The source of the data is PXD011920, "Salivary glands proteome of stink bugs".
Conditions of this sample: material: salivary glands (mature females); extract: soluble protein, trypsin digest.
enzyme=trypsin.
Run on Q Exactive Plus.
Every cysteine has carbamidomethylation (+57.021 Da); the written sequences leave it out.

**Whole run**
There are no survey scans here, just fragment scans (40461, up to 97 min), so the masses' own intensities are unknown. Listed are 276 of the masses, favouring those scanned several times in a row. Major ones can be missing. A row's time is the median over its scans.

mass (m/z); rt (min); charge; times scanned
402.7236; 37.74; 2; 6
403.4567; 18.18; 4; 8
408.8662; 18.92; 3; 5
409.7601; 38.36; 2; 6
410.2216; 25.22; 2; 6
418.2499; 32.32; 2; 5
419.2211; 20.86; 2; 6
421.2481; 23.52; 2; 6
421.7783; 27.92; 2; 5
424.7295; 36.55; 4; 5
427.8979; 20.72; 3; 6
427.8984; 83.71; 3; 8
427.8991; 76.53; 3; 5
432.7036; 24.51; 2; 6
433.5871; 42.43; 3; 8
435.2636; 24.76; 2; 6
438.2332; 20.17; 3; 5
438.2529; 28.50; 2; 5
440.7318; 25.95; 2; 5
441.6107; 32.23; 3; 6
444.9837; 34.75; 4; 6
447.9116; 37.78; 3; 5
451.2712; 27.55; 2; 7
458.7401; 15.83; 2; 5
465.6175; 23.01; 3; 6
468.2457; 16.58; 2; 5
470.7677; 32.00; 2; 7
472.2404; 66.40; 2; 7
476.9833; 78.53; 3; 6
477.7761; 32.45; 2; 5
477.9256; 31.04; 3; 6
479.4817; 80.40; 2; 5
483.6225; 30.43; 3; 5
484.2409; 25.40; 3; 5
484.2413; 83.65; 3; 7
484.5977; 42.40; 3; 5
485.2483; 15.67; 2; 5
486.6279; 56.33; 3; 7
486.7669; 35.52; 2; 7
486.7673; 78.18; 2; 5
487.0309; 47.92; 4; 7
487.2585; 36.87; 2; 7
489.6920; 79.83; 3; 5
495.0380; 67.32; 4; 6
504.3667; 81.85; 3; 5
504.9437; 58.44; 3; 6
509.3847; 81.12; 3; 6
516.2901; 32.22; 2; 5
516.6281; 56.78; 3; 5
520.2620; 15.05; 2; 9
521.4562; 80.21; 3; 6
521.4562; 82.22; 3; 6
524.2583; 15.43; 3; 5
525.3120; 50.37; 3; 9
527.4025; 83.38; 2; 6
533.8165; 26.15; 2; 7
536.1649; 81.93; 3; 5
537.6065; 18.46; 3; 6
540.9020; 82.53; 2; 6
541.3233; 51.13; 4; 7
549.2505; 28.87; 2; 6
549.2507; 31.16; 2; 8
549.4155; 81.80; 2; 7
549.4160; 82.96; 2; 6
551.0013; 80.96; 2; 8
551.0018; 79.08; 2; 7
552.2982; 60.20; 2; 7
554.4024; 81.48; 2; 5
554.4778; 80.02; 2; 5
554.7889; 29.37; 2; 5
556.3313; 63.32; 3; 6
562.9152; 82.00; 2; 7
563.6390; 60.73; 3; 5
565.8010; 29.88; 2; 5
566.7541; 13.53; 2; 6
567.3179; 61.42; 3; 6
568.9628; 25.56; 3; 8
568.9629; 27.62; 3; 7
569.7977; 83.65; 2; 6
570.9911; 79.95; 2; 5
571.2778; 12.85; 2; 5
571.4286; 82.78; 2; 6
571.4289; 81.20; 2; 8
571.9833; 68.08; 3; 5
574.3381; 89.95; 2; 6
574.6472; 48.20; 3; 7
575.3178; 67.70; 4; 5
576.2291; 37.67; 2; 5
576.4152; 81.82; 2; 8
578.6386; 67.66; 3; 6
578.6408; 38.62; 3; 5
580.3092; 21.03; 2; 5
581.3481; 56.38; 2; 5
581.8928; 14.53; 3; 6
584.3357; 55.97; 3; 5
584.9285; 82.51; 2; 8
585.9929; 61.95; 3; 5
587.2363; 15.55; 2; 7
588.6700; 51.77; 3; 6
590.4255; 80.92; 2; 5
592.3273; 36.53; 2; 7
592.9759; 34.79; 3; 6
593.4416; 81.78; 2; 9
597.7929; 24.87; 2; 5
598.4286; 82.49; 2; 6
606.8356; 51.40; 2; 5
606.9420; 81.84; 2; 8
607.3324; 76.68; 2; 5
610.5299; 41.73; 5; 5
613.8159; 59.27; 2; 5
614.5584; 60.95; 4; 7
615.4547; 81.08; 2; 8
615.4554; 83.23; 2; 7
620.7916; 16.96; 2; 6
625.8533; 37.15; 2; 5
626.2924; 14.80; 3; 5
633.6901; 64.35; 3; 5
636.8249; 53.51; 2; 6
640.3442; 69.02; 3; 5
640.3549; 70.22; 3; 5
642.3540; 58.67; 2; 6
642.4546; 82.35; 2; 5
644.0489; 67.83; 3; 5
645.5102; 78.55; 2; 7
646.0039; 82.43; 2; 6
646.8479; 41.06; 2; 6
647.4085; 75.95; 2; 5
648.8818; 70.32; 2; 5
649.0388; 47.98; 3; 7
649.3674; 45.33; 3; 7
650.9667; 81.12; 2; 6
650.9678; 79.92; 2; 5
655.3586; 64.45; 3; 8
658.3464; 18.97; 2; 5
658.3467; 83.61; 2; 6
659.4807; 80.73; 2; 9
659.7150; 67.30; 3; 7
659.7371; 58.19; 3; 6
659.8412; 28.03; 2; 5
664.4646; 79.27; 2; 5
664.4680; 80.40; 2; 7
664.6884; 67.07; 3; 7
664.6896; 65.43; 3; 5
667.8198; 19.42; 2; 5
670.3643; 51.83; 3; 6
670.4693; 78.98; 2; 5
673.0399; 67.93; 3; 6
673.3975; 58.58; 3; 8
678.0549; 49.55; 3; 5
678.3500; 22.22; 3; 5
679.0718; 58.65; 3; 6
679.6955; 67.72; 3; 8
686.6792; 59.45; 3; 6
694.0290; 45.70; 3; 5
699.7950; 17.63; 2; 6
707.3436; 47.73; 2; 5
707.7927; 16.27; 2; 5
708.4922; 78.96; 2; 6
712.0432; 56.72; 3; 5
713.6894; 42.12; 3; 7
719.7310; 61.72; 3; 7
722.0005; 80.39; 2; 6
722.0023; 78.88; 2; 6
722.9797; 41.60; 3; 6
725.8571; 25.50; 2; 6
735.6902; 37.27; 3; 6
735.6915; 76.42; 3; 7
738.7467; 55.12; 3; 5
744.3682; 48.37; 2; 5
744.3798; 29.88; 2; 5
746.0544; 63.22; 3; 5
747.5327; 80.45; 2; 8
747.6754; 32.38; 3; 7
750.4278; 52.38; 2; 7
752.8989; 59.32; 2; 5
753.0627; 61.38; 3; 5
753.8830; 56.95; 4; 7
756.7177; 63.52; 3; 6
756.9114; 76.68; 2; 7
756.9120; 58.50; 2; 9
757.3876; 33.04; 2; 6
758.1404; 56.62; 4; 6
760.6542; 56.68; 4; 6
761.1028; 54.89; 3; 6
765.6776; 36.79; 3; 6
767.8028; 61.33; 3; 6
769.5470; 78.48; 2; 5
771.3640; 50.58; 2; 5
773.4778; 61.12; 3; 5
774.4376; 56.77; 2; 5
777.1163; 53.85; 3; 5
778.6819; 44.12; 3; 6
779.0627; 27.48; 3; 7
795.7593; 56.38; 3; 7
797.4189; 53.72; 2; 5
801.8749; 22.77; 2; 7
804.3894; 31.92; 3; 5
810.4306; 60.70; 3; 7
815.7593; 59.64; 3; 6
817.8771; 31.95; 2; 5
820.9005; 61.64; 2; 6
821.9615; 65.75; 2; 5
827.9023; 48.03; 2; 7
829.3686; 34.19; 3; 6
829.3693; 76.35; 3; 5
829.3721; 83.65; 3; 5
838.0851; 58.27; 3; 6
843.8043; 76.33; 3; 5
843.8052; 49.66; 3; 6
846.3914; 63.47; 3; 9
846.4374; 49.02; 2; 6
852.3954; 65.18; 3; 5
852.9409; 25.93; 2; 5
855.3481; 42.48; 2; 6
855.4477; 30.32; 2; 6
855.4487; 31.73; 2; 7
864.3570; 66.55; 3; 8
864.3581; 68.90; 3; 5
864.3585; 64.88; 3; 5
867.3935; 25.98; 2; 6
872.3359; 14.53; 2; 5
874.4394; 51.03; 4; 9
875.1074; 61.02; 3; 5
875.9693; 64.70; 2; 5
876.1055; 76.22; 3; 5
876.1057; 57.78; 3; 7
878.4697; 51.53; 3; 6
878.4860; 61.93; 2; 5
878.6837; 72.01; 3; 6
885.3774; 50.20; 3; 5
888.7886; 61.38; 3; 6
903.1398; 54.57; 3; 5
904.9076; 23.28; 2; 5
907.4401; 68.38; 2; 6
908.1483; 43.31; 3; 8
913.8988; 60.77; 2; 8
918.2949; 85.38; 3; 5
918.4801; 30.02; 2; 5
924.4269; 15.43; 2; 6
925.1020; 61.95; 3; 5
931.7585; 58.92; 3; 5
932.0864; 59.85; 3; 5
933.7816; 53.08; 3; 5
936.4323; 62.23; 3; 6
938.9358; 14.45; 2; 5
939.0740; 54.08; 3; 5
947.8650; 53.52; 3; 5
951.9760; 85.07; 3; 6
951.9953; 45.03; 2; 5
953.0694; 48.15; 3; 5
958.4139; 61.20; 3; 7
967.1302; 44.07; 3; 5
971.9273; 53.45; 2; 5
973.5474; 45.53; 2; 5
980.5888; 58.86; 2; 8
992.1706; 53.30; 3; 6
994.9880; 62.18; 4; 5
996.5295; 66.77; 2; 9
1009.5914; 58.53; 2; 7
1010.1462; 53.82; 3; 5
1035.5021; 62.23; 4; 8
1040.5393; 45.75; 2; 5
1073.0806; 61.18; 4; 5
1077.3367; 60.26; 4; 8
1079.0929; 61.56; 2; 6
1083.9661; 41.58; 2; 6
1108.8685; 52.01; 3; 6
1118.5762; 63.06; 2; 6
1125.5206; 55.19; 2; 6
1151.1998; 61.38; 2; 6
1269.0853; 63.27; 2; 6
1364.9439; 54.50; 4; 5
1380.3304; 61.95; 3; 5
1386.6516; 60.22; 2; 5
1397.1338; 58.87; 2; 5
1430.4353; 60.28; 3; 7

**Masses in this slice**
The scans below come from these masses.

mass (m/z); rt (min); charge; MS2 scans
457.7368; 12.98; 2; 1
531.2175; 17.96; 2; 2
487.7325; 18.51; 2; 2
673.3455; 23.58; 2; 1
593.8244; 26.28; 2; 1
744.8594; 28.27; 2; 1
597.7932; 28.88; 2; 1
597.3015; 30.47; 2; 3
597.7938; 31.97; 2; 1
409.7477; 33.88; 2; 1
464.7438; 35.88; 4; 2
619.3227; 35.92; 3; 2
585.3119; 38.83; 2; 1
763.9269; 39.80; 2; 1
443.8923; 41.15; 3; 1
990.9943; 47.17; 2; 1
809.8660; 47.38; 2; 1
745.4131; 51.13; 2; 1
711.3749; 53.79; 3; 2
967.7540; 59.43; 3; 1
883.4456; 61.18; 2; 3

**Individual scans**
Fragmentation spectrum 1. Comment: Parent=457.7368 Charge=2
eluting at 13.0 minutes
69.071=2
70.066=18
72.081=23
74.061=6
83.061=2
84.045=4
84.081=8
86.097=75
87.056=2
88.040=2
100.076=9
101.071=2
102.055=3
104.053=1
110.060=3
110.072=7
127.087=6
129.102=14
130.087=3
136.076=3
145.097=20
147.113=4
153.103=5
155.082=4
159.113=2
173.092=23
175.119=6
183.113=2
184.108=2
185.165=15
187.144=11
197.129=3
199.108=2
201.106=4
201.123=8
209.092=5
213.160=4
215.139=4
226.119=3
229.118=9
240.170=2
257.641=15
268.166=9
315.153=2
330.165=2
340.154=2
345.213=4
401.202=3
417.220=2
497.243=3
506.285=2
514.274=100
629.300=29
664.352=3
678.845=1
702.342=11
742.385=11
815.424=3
Top candidate: ATLDPNQR, more likely than not, 80%; else ATIDPNQR, less likely, 15%
Mass alone cannot separate the I and L versions.
Fragment annotation for the leading candidate: 514.274 = y4, 86.097 = imm(L/I), 629.300 = y5, 173.092 = b2, 145.097 = a2, 70.066 = imm(P), 257.641 = y4^2, 742.385 = y6, 187.144 = int(TL-28), 268.166 = b3-18, 229.118 = int(LD), 201.123 = int(LD-28), 74.061 = imm(T), 175.119 = y1, 155.082 = b2-18, 84.045 = imm(Q-17), 215.139 = int(TL), 497.243 = y4-17, 197.129 = int(TL-18), 401.202 = b4, 330.165 = int(TLD), 87.056 = imm(N), 101.071 = imm(Q), 417.220 = y3, 88.040 = imm(D), 315.153 = y5^2

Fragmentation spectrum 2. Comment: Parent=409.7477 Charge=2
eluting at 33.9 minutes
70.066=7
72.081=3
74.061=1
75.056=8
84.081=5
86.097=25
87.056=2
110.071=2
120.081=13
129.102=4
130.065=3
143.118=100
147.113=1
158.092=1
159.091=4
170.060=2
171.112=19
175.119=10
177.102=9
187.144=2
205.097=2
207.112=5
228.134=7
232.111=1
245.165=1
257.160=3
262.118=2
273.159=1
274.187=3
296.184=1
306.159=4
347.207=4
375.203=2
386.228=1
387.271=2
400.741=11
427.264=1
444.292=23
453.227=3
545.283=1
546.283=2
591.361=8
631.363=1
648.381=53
Top candidate: GIGFGIVR, almost certain, 99%
Fragment annotation: 143.118 = a2, 648.381 = y6, 86.097 = imm(L/I), 444.292 = y4, 171.112 = b2, 120.081 = imm(F), 400.741 = precursor-18^2, 175.119 = y1, 177.102 = int(GF-28), 591.361 = y5, 228.134 = b3, 347.207 = a4, 72.081 = imm(V), 257.160 = y2-17, 274.187 = y2, 262.118 = int(GFG), 205.097 = int(GF), 375.203 = b4, 387.271 = y3, 158.092 = y1-17, 427.264 = y4-17, 296.184 = y5^2

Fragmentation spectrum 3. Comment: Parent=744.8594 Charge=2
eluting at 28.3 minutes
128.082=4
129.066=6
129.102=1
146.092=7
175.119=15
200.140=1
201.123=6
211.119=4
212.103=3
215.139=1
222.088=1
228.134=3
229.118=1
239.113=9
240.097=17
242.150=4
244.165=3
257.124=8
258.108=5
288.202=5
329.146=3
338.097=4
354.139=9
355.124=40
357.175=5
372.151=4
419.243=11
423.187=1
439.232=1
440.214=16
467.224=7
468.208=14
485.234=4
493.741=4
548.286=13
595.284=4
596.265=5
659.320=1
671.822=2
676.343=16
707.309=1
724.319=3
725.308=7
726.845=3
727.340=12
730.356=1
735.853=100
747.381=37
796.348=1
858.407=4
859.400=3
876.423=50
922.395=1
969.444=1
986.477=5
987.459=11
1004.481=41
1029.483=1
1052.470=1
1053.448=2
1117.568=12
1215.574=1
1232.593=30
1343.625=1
Top candidate: QQDLQEAQEMIR, almost certain, 99%
Fragment annotation: 735.853 = precursor-18^2, 876.423 = y7, 1004.481 = y8, 355.124 = b3-17, 747.381 = y6, 1232.593 = y10, 240.097 = b2-17, 676.343 = y5, 175.119 = y1, 468.208 = b4-17, 548.286 = y4, 1117.568 = y9, 419.243 = y3, 987.459 = y8-17, 354.139 = b3-18, 239.113 = b2-18, 257.124 = b2, 467.224 = b4-18, 725.308 = b6-17, 201.123 = int(DL-28), 258.108 = int(QE), 596.265 = b5-17, 288.202 = y2, 357.175 = int(QDL), 986.477 = y8-18, 485.234 = b4, 493.741 = y8-18^2, 858.407 = y7-18, 595.284 = b5-18, 242.150 = int(LQ), 372.151 = b3, 329.146 = int(QEA), 724.319 = b6-18, 859.400 = y7-17, 1053.448 = b9-17, 671.822 = y11-18^2, 796.348 = b7-17, 730.356 = y6-17, 1215.574 = y10-17, 1343.625 = y11-17, 229.118 = int(DL), 1052.470 = b9-18, 659.320 = y5-17

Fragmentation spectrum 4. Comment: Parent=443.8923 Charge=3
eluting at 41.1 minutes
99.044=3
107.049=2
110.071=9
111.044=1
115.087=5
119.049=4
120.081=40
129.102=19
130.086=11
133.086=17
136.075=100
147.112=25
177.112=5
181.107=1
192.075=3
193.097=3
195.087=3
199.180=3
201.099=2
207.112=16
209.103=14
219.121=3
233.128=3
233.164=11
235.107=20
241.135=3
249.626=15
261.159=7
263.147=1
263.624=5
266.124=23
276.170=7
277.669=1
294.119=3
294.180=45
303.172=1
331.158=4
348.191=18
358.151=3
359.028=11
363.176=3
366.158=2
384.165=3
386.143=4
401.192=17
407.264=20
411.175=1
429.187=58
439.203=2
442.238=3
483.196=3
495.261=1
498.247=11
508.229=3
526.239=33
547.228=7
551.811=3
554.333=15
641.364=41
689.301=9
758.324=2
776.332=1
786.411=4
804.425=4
Top candidate: AHGYPYSFLFK, almost certain, 99%
Fragment annotation: 136.075 = imm(Y), 429.187 = b4, 294.180 = y2, 641.364 = y5, 120.081 = imm(F), 526.239 = b5, 147.112 = y1, 266.124 = b3, 235.107 = int(SF), 407.264 = y3, 129.102 = y1-18, 348.191 = int(SFL), 401.192 = a4, 207.112 = int(SF-28), 554.333 = y4, 209.103 = b2, 233.164 = int(FL-28), 498.247 = a5, 130.086 = y1-17, 110.071 = imm(H), 689.301 = b6, 261.159 = int(FL), 276.170 = y2-18, 263.624 = b5^2, 804.425 = y6, 786.411 = y6-18, 508.229 = b5-18, 358.151 = int(HGY), 442.238 = y7-18^2, 195.087 = int(HG), 758.324 = b7-18, 495.261 = int(SFLF), 776.332 = b7, 411.175 = b4-18, 181.107 = a2, 277.669 = y4^2

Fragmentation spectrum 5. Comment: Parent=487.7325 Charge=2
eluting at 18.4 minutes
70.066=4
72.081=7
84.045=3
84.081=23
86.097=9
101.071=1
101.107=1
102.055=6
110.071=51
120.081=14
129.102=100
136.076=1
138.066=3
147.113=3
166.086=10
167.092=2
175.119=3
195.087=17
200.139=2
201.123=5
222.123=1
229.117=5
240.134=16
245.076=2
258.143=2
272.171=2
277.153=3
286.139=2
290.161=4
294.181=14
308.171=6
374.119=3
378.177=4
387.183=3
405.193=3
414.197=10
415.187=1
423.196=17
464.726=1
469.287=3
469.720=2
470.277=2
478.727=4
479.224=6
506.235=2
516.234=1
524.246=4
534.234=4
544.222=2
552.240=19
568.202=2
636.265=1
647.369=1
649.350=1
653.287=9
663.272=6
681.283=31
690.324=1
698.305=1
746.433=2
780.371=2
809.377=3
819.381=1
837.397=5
Top candidate: HGLDEEKF, almost certain, 99%
Fragment annotation: 110.071 = imm(H), 681.283 = b6, 84.081 = imm(K-17), 552.240 = b5, 195.087 = b2, 423.196 = b4, 240.134 = int(EK-18), 120.081 = imm(F), 294.181 = y2, 166.086 = y1, 86.097 = imm(L/I), 653.287 = a6, 308.171 = b3, 102.055 = imm(E), 663.272 = b6-18, 837.397 = y7, 201.123 = int(LD-28), 229.117 = int(LD), 534.234 = b5-18, 290.161 = b3-18, 524.246 = a5, 478.727 = precursor-18^2, 809.377 = b7, 277.153 = y2-17, 374.119 = int(DEE), 405.193 = b7^2, 84.045 = imm(E-18), 245.076 = int(DE), 258.143 = int(EK), 167.092 = a2, 286.139 = int(GLD), 780.371 = y6, 819.381 = y7-18, 101.107 = imm(K)

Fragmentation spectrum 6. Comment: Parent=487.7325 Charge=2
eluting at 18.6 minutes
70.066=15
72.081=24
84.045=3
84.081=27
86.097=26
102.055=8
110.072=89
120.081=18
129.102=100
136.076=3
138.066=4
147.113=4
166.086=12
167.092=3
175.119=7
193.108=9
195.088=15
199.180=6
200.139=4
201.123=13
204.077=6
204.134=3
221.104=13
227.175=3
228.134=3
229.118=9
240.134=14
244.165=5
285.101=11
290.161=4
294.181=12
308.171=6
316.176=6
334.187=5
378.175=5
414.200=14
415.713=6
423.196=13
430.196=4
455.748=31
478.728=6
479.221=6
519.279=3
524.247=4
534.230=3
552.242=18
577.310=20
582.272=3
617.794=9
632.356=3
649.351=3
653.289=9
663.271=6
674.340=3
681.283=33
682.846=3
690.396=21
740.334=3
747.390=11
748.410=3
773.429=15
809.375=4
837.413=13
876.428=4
Same precursor as scan 5 and at about the same time. Shared peaks include that scan's b2, b3, b4, b5, b6, b7, y1 and y2.
Top candidate: HGLDEEKF, almost certain, 99%
Fragment annotation: 110.072 = imm(H), 681.283 = b6, 84.081 = imm(K-17), 86.097 = imm(L/I), 552.242 = b5, 120.081 = imm(F), 195.088 = b2, 423.196 = b4, 294.181 = y2, 166.086 = y1, 653.289 = a6, 102.055 = imm(E), 478.728 = precursor-18^2, 479.221 = precursor-17^2, 308.171 = b3, 663.271 = b6-18, 809.375 = b7, 290.161 = b3-18, 524.247 = a5, 84.045 = imm(E-18), 167.092 = a2, 534.230 = b5-18

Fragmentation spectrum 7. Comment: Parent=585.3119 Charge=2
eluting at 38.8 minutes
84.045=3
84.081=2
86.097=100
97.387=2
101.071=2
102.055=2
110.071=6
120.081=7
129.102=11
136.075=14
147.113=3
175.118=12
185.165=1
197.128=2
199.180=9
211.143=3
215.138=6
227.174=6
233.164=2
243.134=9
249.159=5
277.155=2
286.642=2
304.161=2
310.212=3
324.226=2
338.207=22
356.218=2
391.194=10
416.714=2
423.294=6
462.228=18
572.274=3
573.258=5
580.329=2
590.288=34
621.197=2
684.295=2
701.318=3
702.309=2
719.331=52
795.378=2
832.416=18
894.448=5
Top candidate: [-17.0265]-QLLLEQASER, almost certain, 99%
Fragment annotation: 86.097 = imm(L/I), 719.331 = y6, 590.288 = y5, 338.207 = b3, 462.228 = y4, 832.416 = y7, 175.118 = y1, 391.194 = y3, 243.134 = int(LE), 199.180 = int(LL-28), 215.138 = int(LE-28), 227.174 = int(LL), 573.258 = y5-17, 84.045 = a1, 701.318 = y6-18, 572.274 = y5-18, 310.212 = a3, 304.161 = y2, 101.071 = imm(Q), 286.642 = y5-18^2, 102.055 = imm(E), 702.309 = y6-17, 356.218 = int(LLE), 416.714 = y7^2, 197.128 = a2, 580.329 = b5

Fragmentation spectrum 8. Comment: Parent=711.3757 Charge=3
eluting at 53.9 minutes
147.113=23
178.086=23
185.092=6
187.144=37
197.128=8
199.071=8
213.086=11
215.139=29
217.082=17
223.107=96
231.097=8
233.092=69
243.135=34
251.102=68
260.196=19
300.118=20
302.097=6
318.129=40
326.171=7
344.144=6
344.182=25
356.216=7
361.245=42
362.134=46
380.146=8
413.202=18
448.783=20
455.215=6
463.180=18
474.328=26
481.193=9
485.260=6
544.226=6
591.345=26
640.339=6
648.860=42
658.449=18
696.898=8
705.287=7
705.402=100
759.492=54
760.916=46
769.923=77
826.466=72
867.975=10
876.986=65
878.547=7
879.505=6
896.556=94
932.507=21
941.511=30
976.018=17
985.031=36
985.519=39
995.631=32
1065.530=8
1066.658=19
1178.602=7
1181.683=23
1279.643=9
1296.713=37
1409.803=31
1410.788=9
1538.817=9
Top candidate: YSETLELDDAVHTAILTLK, almost certain, 99%
Fragment annotation: 705.402 = y13^2, 223.107 = a2, 896.556 = y8, 769.923 = y14^2, 826.466 = y15^2, 233.092 = b2-18, 251.102 = b2, 876.986 = y16^2, 759.492 = y7, 760.916 = y14-18^2, 362.134 = b3-18, 648.860 = y12^2, 361.245 = y3, 318.129 = int(SET), 1296.713 = y12, 187.144 = int(TL-28), 985.031 = y18^2, 243.135 = int(LE), 995.631 = y9, 1409.803 = y13, 941.511 = y17^2, 215.139 = int(TL), 591.345 = y11^2, 474.328 = y4, 344.182 = int(ETL), 147.113 = y1, 1181.683 = y11, 932.507 = y17-18^2, 448.783 = y8^2, 300.118 = int(SET-18), 260.196 = y2, 1066.658 = y10, 658.449 = y6, 463.180 = b4-18, 976.018 = y18-18^2, 217.082 = int(SE), 213.086 = int(ET-18), 867.975 = y16-18^2, 481.193 = b4, 231.097 = int(ET), 380.146 = b3, 199.071 = int(SE-18), 197.128 = int(TL-18), 356.216 = int(LEL), 326.171 = int(ETL-18), 878.547 = y8-18, 302.097 = int(DDA), 344.144 = int(LDD)

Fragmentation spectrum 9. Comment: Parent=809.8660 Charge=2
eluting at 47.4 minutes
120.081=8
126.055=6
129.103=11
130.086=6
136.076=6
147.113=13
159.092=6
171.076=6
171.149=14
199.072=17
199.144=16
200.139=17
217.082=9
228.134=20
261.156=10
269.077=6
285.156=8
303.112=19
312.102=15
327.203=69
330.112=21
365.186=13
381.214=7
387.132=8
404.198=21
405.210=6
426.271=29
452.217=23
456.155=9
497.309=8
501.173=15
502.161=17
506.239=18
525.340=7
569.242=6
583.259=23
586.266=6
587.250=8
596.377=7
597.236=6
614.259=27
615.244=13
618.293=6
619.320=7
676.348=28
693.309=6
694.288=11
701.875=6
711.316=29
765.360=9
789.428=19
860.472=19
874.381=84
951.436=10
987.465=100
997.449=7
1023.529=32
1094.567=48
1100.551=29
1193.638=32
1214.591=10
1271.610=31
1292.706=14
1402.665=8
Top candidate: EAM[+15.9949]GNIMYQLSSMK, almost certain, 98%
Fragment annotation: 987.465 = y8, 1271.610 = y11, 1100.551 = y9, 614.259 = b6-18, 452.217 = y4, 330.112 = b3-18, 502.161 = b5-17, 501.173 = b5-18, 147.113 = y1, 365.186 = y3, 615.244 = b6-17, 129.103 = y1-18, 1214.591 = y10, 285.156 = int(GNI), 387.132 = b4-18, 130.086 = y1-17, 136.076 = imm(Y)

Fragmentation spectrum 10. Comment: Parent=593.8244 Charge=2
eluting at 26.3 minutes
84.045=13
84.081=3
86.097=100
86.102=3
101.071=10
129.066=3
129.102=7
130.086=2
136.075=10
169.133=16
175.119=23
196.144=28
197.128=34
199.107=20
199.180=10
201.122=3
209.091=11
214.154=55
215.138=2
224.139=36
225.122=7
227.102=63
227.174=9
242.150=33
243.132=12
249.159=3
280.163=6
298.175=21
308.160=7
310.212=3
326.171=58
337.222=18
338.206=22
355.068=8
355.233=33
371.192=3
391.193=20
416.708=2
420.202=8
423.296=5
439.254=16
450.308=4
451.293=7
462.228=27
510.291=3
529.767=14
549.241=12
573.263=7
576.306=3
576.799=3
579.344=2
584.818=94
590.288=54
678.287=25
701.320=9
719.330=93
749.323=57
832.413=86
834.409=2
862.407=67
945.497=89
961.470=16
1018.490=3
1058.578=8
Compared with scan 7, the neutral mass is about 17.02 Da heavier. Shared peaks include that scan's y1, y3, y4, y5, y6, y7 and y7^2. Shifted by that mass: scan 7's b3 to 355.233.
Top candidate: QLLLEQASER, almost certain, 99%
Fragment annotation: 86.097 = imm(L/I), 584.818 = precursor-18^2, 719.330 = y6, 945.497 = y8, 832.413 = y7, 214.154 = a2, 590.288 = y5, 224.139 = b2-18, 355.233 = b3, 242.150 = b2, 462.228 = y4, 175.119 = y1, 338.206 = b3-17, 391.193 = y3, 337.222 = b3-18, 84.045 = imm(E-18), 243.132 = int(LE), 101.071 = a1, 199.180 = int(LL-28), 701.320 = y6-18, 227.174 = int(LL), 1058.578 = y9, 225.122 = b2-17, 573.263 = y5-17, 451.293 = b4-17, 450.308 = b4-18, 371.192 = int(LEQ), 215.138 = int(LE-28), 579.344 = b5-18, 416.708 = y7^2

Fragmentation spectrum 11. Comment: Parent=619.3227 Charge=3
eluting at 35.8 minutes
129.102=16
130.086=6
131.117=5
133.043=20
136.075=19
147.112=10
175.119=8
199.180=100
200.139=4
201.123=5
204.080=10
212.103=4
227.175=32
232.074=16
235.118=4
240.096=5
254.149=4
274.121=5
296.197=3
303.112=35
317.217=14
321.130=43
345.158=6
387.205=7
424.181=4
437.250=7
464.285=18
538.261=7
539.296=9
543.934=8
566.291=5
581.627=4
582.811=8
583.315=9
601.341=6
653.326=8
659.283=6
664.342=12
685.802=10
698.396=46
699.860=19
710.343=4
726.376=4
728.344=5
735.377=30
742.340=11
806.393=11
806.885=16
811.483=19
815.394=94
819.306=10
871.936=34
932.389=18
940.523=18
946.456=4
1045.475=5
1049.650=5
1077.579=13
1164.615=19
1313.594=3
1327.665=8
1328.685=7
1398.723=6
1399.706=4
Top candidate: ILCAAYSHELPHFGIK, almost certain, 99%
Fragment annotation: 199.180 = a2, 815.394 = y14^2, 698.396 = y6, 303.112 = int(CAA), 871.936 = y15^2, 227.175 = b2, 735.377 = y13^2, 133.043 = imm(C(cam)), 1164.615 = y10, 811.483 = y7, 699.860 = y12^2, 136.075 = imm(Y), 940.523 = y8, 464.285 = y4, 806.885 = y14-17^2, 129.102 = y1-18, 232.074 = int(CA), 317.217 = y3, 1077.579 = y9, 664.342 = y11^2, 806.393 = y14-18^2, 147.112 = y1, 204.080 = int(CA-28), 583.315 = y10^2+i, 539.296 = y9^2, 1327.665 = y11, 543.934 = y14^3, 582.811 = y10^2, 387.205 = b3, 130.086 = y1-17, 345.158 = int(LCA), 601.341 = y5, 1398.723 = y12, 1045.475 = b9, 274.121 = int(LC), 235.118 = int(PH), 726.376 = y13-18^2, 581.627 = y15^3

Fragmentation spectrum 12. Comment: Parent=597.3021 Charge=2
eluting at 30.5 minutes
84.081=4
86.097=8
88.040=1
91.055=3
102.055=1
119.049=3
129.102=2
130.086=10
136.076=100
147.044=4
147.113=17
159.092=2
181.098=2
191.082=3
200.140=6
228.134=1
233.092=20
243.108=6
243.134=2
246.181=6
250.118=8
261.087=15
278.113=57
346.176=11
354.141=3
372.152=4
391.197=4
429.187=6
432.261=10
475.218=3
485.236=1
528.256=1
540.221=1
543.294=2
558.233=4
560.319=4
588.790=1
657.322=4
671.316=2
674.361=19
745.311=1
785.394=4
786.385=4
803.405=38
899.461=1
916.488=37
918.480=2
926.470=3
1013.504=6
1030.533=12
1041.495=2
Top candidate: YNIENQWVK, almost certain, 99%
Fragment annotation: 136.076 = imm(Y), 278.113 = b2, 803.405 = y6, 916.488 = y7, 674.361 = y5, 147.113 = y1, 261.087 = b2-17, 1030.533 = y8, 130.086 = y1-17, 432.261 = y3, 86.097 = imm(L/I), 250.118 = a2, 246.181 = y2, 1013.504 = y8-17, 200.140 = int(NI-28), 243.108 = int(NQ), 429.187 = int(NQW), 84.081 = imm(K-17), 391.197 = b3, 560.319 = y4, 785.394 = y6-18, 558.233 = int(ENQW), 786.385 = y6-17, 372.152 = int(ENQ), 354.141 = int(ENQ-18), 243.134 = int(IE), 159.092 = imm(W), 129.102 = y1-18, 543.294 = y4-17, 485.236 = int(IENQ), 528.256 = int(NQWV), 899.461 = y7-17, 588.790 = precursor-17^2, 102.055 = imm(E), 228.134 = int(NI), 745.311 = b6-17

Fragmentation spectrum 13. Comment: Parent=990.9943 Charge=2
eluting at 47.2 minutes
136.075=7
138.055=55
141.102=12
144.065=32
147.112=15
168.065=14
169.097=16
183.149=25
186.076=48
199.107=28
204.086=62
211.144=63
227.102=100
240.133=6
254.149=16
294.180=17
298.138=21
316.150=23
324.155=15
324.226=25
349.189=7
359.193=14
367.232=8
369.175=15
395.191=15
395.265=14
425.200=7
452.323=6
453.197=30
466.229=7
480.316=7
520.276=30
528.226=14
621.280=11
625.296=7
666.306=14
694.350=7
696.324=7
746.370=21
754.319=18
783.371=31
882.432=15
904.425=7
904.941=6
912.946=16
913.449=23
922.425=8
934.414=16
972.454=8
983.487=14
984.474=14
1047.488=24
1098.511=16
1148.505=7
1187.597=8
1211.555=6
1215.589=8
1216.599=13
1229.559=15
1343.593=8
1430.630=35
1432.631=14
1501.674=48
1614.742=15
Top candidate: GVPLIASNMDTVGTFEMAK, almost certain, 99%
Fragment annotation: 1501.674 = y14, 1430.630 = y13, 783.371 = y7, 324.226 = int(PLI), 316.150 = int(DTV), 913.449 = y17^2+i, 298.138 = int(DTV-18), 1098.511 = y10, 912.946 = y17^2, 254.149 = b3, 1229.559 = y11, 882.432 = y8, 147.112 = y1, 1614.742 = y15, 983.487 = y9, 359.193 = int(TVGT), 395.265 = int(PLIA), 367.232 = b4, 1343.593 = y12, 904.425 = y17-17^2, 625.296 = y5, 349.189 = y3, 480.316 = b5, 1211.555 = y11-18, 452.323 = a5

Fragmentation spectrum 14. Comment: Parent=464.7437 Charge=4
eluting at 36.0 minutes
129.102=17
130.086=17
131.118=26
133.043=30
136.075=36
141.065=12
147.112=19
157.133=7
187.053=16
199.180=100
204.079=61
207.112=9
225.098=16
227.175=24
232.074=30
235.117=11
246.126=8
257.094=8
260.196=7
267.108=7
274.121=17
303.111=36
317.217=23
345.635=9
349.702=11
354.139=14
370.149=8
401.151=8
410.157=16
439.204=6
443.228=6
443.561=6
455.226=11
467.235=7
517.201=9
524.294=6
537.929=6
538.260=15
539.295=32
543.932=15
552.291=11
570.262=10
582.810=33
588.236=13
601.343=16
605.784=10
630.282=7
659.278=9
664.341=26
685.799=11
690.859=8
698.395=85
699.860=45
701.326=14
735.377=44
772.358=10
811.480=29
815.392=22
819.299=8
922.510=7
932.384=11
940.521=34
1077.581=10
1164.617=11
Same neutral mass as scan 11, in a different charge state and at about the same time. Shared peaks include that scan's y9^2, y10, y10^2, y11^2, y12^2, y13^2, y14^2 and y14^3.
Top candidate: ILCAAYSHELPHFGIK, almost certain, 99%
Fragment annotation: 199.180 = a2, 698.395 = y6, 204.079 = int(CA-28), 699.860 = y12^2, 735.377 = y13^2, 303.111 = int(CAA), 136.075 = imm(Y), 940.521 = y8, 582.810 = y10^2, 539.295 = y9^2, 133.043 = imm(C(cam)), 232.074 = int(CA), 811.480 = y7, 664.341 = y11^2, 227.175 = b2, 317.217 = y3, 815.392 = y14^2, 147.112 = y1, 129.102 = y1-18, 130.086 = y1-17, 274.121 = int(LC), 601.343 = y5, 225.098 = int(SH), 543.932 = y14^3, 354.139 = int(SHE), 552.291 = int(PHFGI), 235.117 = int(PH), 1164.617 = y10, 349.702 = y6^2, 1077.581 = y9, 517.201 = int(YSHE), 246.126 = int(LC-28), 690.859 = y12-18^2, 922.510 = y8-18, 260.196 = y2, 267.108 = int(HE), 443.561 = y11^3+i, 443.228 = y11^3, 439.204 = int(PHFG)

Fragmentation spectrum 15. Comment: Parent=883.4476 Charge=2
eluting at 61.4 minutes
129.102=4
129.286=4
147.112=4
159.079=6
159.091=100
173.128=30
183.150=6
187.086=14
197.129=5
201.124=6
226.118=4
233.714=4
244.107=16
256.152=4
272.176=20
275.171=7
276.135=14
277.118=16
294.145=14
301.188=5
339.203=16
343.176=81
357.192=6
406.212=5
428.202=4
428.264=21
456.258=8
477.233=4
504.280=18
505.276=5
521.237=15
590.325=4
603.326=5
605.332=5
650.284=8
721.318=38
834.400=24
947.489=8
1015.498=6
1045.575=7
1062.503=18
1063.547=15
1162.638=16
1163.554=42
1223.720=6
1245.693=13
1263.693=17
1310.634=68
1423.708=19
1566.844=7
Top candidate: VGWIFTDLIAEDMQK, almost certain, 99%
Fragment annotation: 159.091 = imm(W), 343.176 = b3, 1310.634 = y11, 1163.554 = y10, 721.318 = y6, 834.400 = y7, 428.264 = a4, 1423.708 = y12, 1062.503 = y9, 244.107 = int(GW), 521.237 = y4, 947.489 = y8, 456.258 = b4, 650.284 = y5, 275.171 = y2, 1045.575 = b9, 357.192 = int(GWI), 406.212 = y3, 603.326 = b5, 147.112 = y1, 477.233 = int(IFTD), 129.102 = a2

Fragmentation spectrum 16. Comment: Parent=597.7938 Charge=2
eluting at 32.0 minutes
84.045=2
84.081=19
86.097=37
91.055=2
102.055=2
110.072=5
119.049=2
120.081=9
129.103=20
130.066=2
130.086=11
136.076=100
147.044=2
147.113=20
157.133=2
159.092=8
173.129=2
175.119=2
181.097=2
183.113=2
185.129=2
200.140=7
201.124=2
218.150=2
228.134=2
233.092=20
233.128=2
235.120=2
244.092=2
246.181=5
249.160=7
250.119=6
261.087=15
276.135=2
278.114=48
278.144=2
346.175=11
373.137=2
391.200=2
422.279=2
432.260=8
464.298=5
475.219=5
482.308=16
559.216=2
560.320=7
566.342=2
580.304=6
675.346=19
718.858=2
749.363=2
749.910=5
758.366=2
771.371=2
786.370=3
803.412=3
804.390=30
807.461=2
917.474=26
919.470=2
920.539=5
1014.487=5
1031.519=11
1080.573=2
Relative to scan 12, the neutral mass is about 0.98 Da heavier. The peaks in common include scan 12's b2, b3, y1, y2, y3 and y4. Moved by the same mass: scan 12's y5 to 675.346, y6 to 804.390, y7 to 917.474, y8 to 1031.519.
Top candidate: YNIEN[+0.9840]QWVK, almost certain, 99%
Fragment annotation: 136.076 = imm(Y), 278.114 = b2, 86.097 = imm(L/I), 804.390 = y6, 917.474 = y7, 129.103 = y1-18, 147.113 = y1, 84.081 = imm(K-17), 675.346 = y5, 261.087 = b2-17, 1031.519 = y8, 130.086 = y1-17, 159.092 = imm(W), 432.260 = y3, 560.320 = y4, 200.140 = int(NI-28), 250.119 = a2, 1014.487 = y8-17, 246.181 = y2, 391.200 = b3, 84.045 = imm(E-18), 373.137 = int(EN[+0.9840]Q), 244.092 = int(N[+0.9840]Q), 102.055 = imm(E), 559.216 = int(EN[+0.9840]QW), 228.134 = int(NI)

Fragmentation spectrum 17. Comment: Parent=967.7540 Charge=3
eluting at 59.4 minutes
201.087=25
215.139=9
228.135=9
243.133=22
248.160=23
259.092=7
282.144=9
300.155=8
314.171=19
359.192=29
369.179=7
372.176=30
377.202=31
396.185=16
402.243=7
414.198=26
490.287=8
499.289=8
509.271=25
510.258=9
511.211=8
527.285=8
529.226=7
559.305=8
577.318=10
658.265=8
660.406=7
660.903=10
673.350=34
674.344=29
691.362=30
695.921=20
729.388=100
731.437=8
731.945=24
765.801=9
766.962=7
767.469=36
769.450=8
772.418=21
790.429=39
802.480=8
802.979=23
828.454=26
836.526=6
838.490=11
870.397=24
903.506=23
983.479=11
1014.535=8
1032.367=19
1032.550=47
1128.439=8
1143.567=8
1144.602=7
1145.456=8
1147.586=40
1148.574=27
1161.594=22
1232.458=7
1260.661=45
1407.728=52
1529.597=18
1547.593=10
Top candidate: no peptide assigned

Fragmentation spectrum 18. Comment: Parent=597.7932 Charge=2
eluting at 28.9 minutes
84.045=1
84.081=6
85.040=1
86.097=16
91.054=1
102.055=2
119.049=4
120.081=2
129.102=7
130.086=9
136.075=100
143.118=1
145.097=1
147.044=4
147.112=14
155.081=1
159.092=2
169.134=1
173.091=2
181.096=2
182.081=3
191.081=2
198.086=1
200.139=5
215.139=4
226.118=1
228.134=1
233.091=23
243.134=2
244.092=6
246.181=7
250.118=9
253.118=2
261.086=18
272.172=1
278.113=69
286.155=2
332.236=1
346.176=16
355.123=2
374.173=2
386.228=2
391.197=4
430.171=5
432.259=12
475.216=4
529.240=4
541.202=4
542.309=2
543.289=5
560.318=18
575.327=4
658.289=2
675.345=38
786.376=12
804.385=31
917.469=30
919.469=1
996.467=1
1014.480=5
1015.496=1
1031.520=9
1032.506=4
Same precursor as scan 16, but 3 min earlier. Shared peaks include scan 16's y1, y2, y3, y4, y5, y6, y7 and y8.
Top candidate: YNIEN[+0.9840]QWVK, almost certain, 99%
Fragment annotation: 136.075 = imm(Y), 278.113 = b2, 675.345 = y5, 804.385 = y6, 917.469 = y7, 560.318 = y4, 261.086 = b2-17, 86.097 = imm(L/I), 147.112 = y1, 786.376 = y6-18, 432.259 = y3, 1031.520 = y8, 250.118 = a2, 130.086 = y1-17, 246.181 = y2, 129.102 = y1-18, 84.081 = imm(K-17), 244.092 = int(N[+0.9840]Q), 430.171 = int(N[+0.9840]QW), 543.289 = y4-17, 1014.480 = y8-17, 200.139 = int(NI-28), 391.197 = b3, 529.240 = int(N[+0.9840]QWV), 215.139 = int(IE-28), 159.092 = imm(W), 243.134 = int(IE), 102.055 = imm(E), 542.309 = y4-18, 374.173 = b3-17, 286.155 = int(WV), 228.134 = int(NI), 84.045 = imm(E-18)

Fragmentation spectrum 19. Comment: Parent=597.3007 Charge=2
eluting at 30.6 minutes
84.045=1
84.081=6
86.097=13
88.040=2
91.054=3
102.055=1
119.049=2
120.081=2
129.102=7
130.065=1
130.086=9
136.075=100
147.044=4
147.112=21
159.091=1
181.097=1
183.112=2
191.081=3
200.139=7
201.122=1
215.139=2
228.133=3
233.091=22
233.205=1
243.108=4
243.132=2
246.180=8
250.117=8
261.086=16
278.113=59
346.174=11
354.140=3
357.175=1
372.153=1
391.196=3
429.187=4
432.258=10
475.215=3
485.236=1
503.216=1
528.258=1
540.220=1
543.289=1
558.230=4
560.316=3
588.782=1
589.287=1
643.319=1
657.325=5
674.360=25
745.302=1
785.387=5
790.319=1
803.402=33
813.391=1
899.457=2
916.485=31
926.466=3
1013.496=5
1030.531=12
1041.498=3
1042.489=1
The same precursor as scan 12 and at about the same time. The peaks in common include scan 12's y1, y2, y3, y4, y5, y6, y7 and y8.
Top candidate: YNIENQWVK, almost certain, 99%
Fragment annotation: 136.075 = imm(Y), 278.113 = b2, 803.402 = y6, 916.485 = y7, 674.360 = y5, 147.112 = y1, 261.086 = b2-17, 86.097 = imm(L/I), 1030.531 = y8, 432.258 = y3, 130.086 = y1-17, 250.117 = a2, 246.180 = y2, 129.102 = y1-18, 200.139 = int(NI-28), 84.081 = imm(K-17), 1013.496 = y8-17, 785.387 = y6-18, 429.187 = int(NQW), 558.230 = int(ENQW), 243.108 = int(NQ), 391.196 = b3, 354.140 = int(ENQ-18), 560.316 = y4, 228.133 = int(NI), 899.457 = y7-17, 215.139 = int(IE-28), 243.132 = int(IE), 543.289 = y4-17, 357.175 = int(NIE), 372.153 = int(ENQ), 485.236 = int(IENQ), 102.055 = imm(E), 159.091 = imm(W), 528.258 = int(NQWV), 589.287 = precursor-17^2+i, 84.045 = imm(E-18), 588.782 = precursor-17^2, 503.216 = b4-17

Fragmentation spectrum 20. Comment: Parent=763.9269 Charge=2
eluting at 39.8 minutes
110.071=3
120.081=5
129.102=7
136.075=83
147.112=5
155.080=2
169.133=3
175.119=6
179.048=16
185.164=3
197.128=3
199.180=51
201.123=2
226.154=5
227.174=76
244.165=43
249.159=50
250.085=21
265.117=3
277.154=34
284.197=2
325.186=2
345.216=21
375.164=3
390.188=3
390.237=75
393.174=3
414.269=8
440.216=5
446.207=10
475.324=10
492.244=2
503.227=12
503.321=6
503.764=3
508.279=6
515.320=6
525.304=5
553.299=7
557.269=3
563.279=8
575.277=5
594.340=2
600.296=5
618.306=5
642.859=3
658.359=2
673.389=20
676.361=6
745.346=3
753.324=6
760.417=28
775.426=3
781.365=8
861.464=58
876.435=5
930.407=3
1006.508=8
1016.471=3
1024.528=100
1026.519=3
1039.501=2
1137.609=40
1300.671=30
Top candidate: LLYIYTSGTTGLPK, almost certain, 99%
Fragment annotation: 1024.528 = y10, 136.075 = imm(Y), 227.174 = b2, 390.237 = b3, 861.464 = y9, 199.180 = a2, 249.159 = int(LY-28), 244.165 = y2, 1137.609 = y11, 277.154 = int(LY), 1300.671 = y12, 760.417 = y8, 673.389 = y7, 475.324 = a4, 1006.508 = y10-18, 414.269 = y4, 129.102 = y1-18, 553.299 = int(LYIY), 515.320 = y5, 503.321 = b4, 226.154 = y2-18, 440.216 = int(YIY), 147.112 = y1, 265.117 = int(YT), 503.764 = y10-18^2

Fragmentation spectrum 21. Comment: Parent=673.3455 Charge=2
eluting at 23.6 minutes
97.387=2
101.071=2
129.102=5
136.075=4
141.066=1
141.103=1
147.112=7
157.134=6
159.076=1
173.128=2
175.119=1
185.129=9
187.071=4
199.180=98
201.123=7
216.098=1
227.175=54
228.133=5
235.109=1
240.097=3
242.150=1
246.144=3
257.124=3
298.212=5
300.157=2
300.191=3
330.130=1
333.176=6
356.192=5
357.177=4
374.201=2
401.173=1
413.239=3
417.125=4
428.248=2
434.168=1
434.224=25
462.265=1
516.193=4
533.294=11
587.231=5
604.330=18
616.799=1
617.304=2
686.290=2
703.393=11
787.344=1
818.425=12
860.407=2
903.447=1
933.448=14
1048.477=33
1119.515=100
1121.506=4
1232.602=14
Top candidate: ILADDDVAVTGEK, almost certain, 99%
Fragment annotation: 1119.515 = y11, 199.180 = a2, 227.175 = b2, 1048.477 = y10, 434.224 = y4, 604.330 = y6, 1232.602 = y12, 933.448 = y9, 818.425 = y8, 703.393 = y7, 533.294 = y5, 185.129 = int(LA), 147.112 = y1, 201.123 = int(VT), 157.134 = int(LA-28), 333.176 = y3, 298.212 = b3, 129.102 = y1-18, 187.071 = int(AD), 417.125 = int(ADDD), 413.239 = b4, 173.128 = int(VT-28), 300.157 = int(LAD), 617.304 = y12^2+i, 159.076 = int(TG), 616.799 = y12^2, 330.130 = int(DDV), 141.066 = int(TG-18)

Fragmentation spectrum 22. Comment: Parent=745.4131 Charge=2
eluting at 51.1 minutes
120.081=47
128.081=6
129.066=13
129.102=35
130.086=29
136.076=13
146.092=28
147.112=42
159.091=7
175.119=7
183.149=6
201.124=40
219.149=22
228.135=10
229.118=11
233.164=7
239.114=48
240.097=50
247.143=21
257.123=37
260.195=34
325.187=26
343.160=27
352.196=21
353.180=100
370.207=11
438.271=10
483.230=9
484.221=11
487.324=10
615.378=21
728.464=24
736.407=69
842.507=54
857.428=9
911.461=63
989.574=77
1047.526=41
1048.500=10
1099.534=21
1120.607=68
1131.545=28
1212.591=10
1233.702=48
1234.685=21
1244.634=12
Top candidate: QQIMFNLQNIIK, almost certain, 99%
Fragment annotation: 353.180 = b3-17, 989.574 = y8, 736.407 = precursor-18^2, 1120.607 = y9, 842.507 = y7, 240.097 = b2-17, 1233.702 = y10, 239.114 = b2-18, 120.081 = imm(F), 147.112 = y1, 257.123 = b2, 129.102 = y1-18, 260.195 = y2, 130.086 = y1-17, 728.464 = y6, 1099.534 = b9-18, 615.378 = y5, 352.196 = b3-18, 370.207 = b3, 484.221 = b4-17, 487.324 = y4, 228.135 = int(NL), 857.428 = b7-18

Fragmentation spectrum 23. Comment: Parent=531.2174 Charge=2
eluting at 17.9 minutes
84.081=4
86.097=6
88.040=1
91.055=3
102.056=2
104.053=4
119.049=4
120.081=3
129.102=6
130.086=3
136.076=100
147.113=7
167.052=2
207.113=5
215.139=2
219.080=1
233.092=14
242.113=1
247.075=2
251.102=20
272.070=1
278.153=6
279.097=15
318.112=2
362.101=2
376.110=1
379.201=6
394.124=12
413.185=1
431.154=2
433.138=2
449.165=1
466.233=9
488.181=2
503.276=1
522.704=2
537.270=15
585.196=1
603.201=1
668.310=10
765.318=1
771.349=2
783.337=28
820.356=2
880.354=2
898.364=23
Top candidate: YDDMASTMK, almost certain, 99%
Fragment annotation: 136.076 = imm(Y), 783.337 = y7, 898.364 = y8, 251.102 = a2, 279.097 = b2, 537.270 = y5, 394.124 = b3, 668.310 = y6, 466.233 = y4, 147.113 = y1, 129.102 = y1-18, 379.201 = y3, 278.153 = y2, 104.053 = imm(M), 84.081 = imm(K-17), 130.086 = y1-17, 318.112 = int(DMA), 433.138 = int(DDMA), 880.354 = y8-18, 247.075 = int(DM), 362.101 = int(DDM), 522.704 = precursor-17^2, 376.110 = b3-18, 219.080 = int(DM-28), 88.040 = imm(D)

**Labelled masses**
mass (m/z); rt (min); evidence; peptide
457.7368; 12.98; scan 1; ATLDPNQR (I or L uncertain)
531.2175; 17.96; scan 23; YDDMASTMK
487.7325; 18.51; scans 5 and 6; HGLDEEKF
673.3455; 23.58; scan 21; ILADDDVAVTGEK
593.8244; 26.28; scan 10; QLLLEQASER
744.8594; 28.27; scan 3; QQDLQEAQEMIR
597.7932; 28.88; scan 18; YNIEN[+0.9840]QWVK
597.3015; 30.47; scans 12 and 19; YNIENQWVK
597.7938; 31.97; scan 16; YNIEN[+0.9840]QWVK
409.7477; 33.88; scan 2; GIGFGIVR
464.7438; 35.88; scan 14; ILCAAYSHELPHFGIK
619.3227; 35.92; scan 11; ILCAAYSHELPHFGIK
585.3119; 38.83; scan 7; [-17.0265]-QLLLEQASER
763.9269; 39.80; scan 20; LLYIYTSGTTGLPK
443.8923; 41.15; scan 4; AHGYPYSFLFK
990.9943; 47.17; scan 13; GVPLIASNMDTVGTFEMAK
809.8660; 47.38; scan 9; EAM[+15.9949]GNIMYQLSSMK
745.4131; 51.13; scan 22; QQIMFNLQNIIK
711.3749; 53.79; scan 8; YSETLELDDAVHTAILTLK
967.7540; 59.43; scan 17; no label
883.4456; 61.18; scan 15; VGWIFTDLIAEDMQK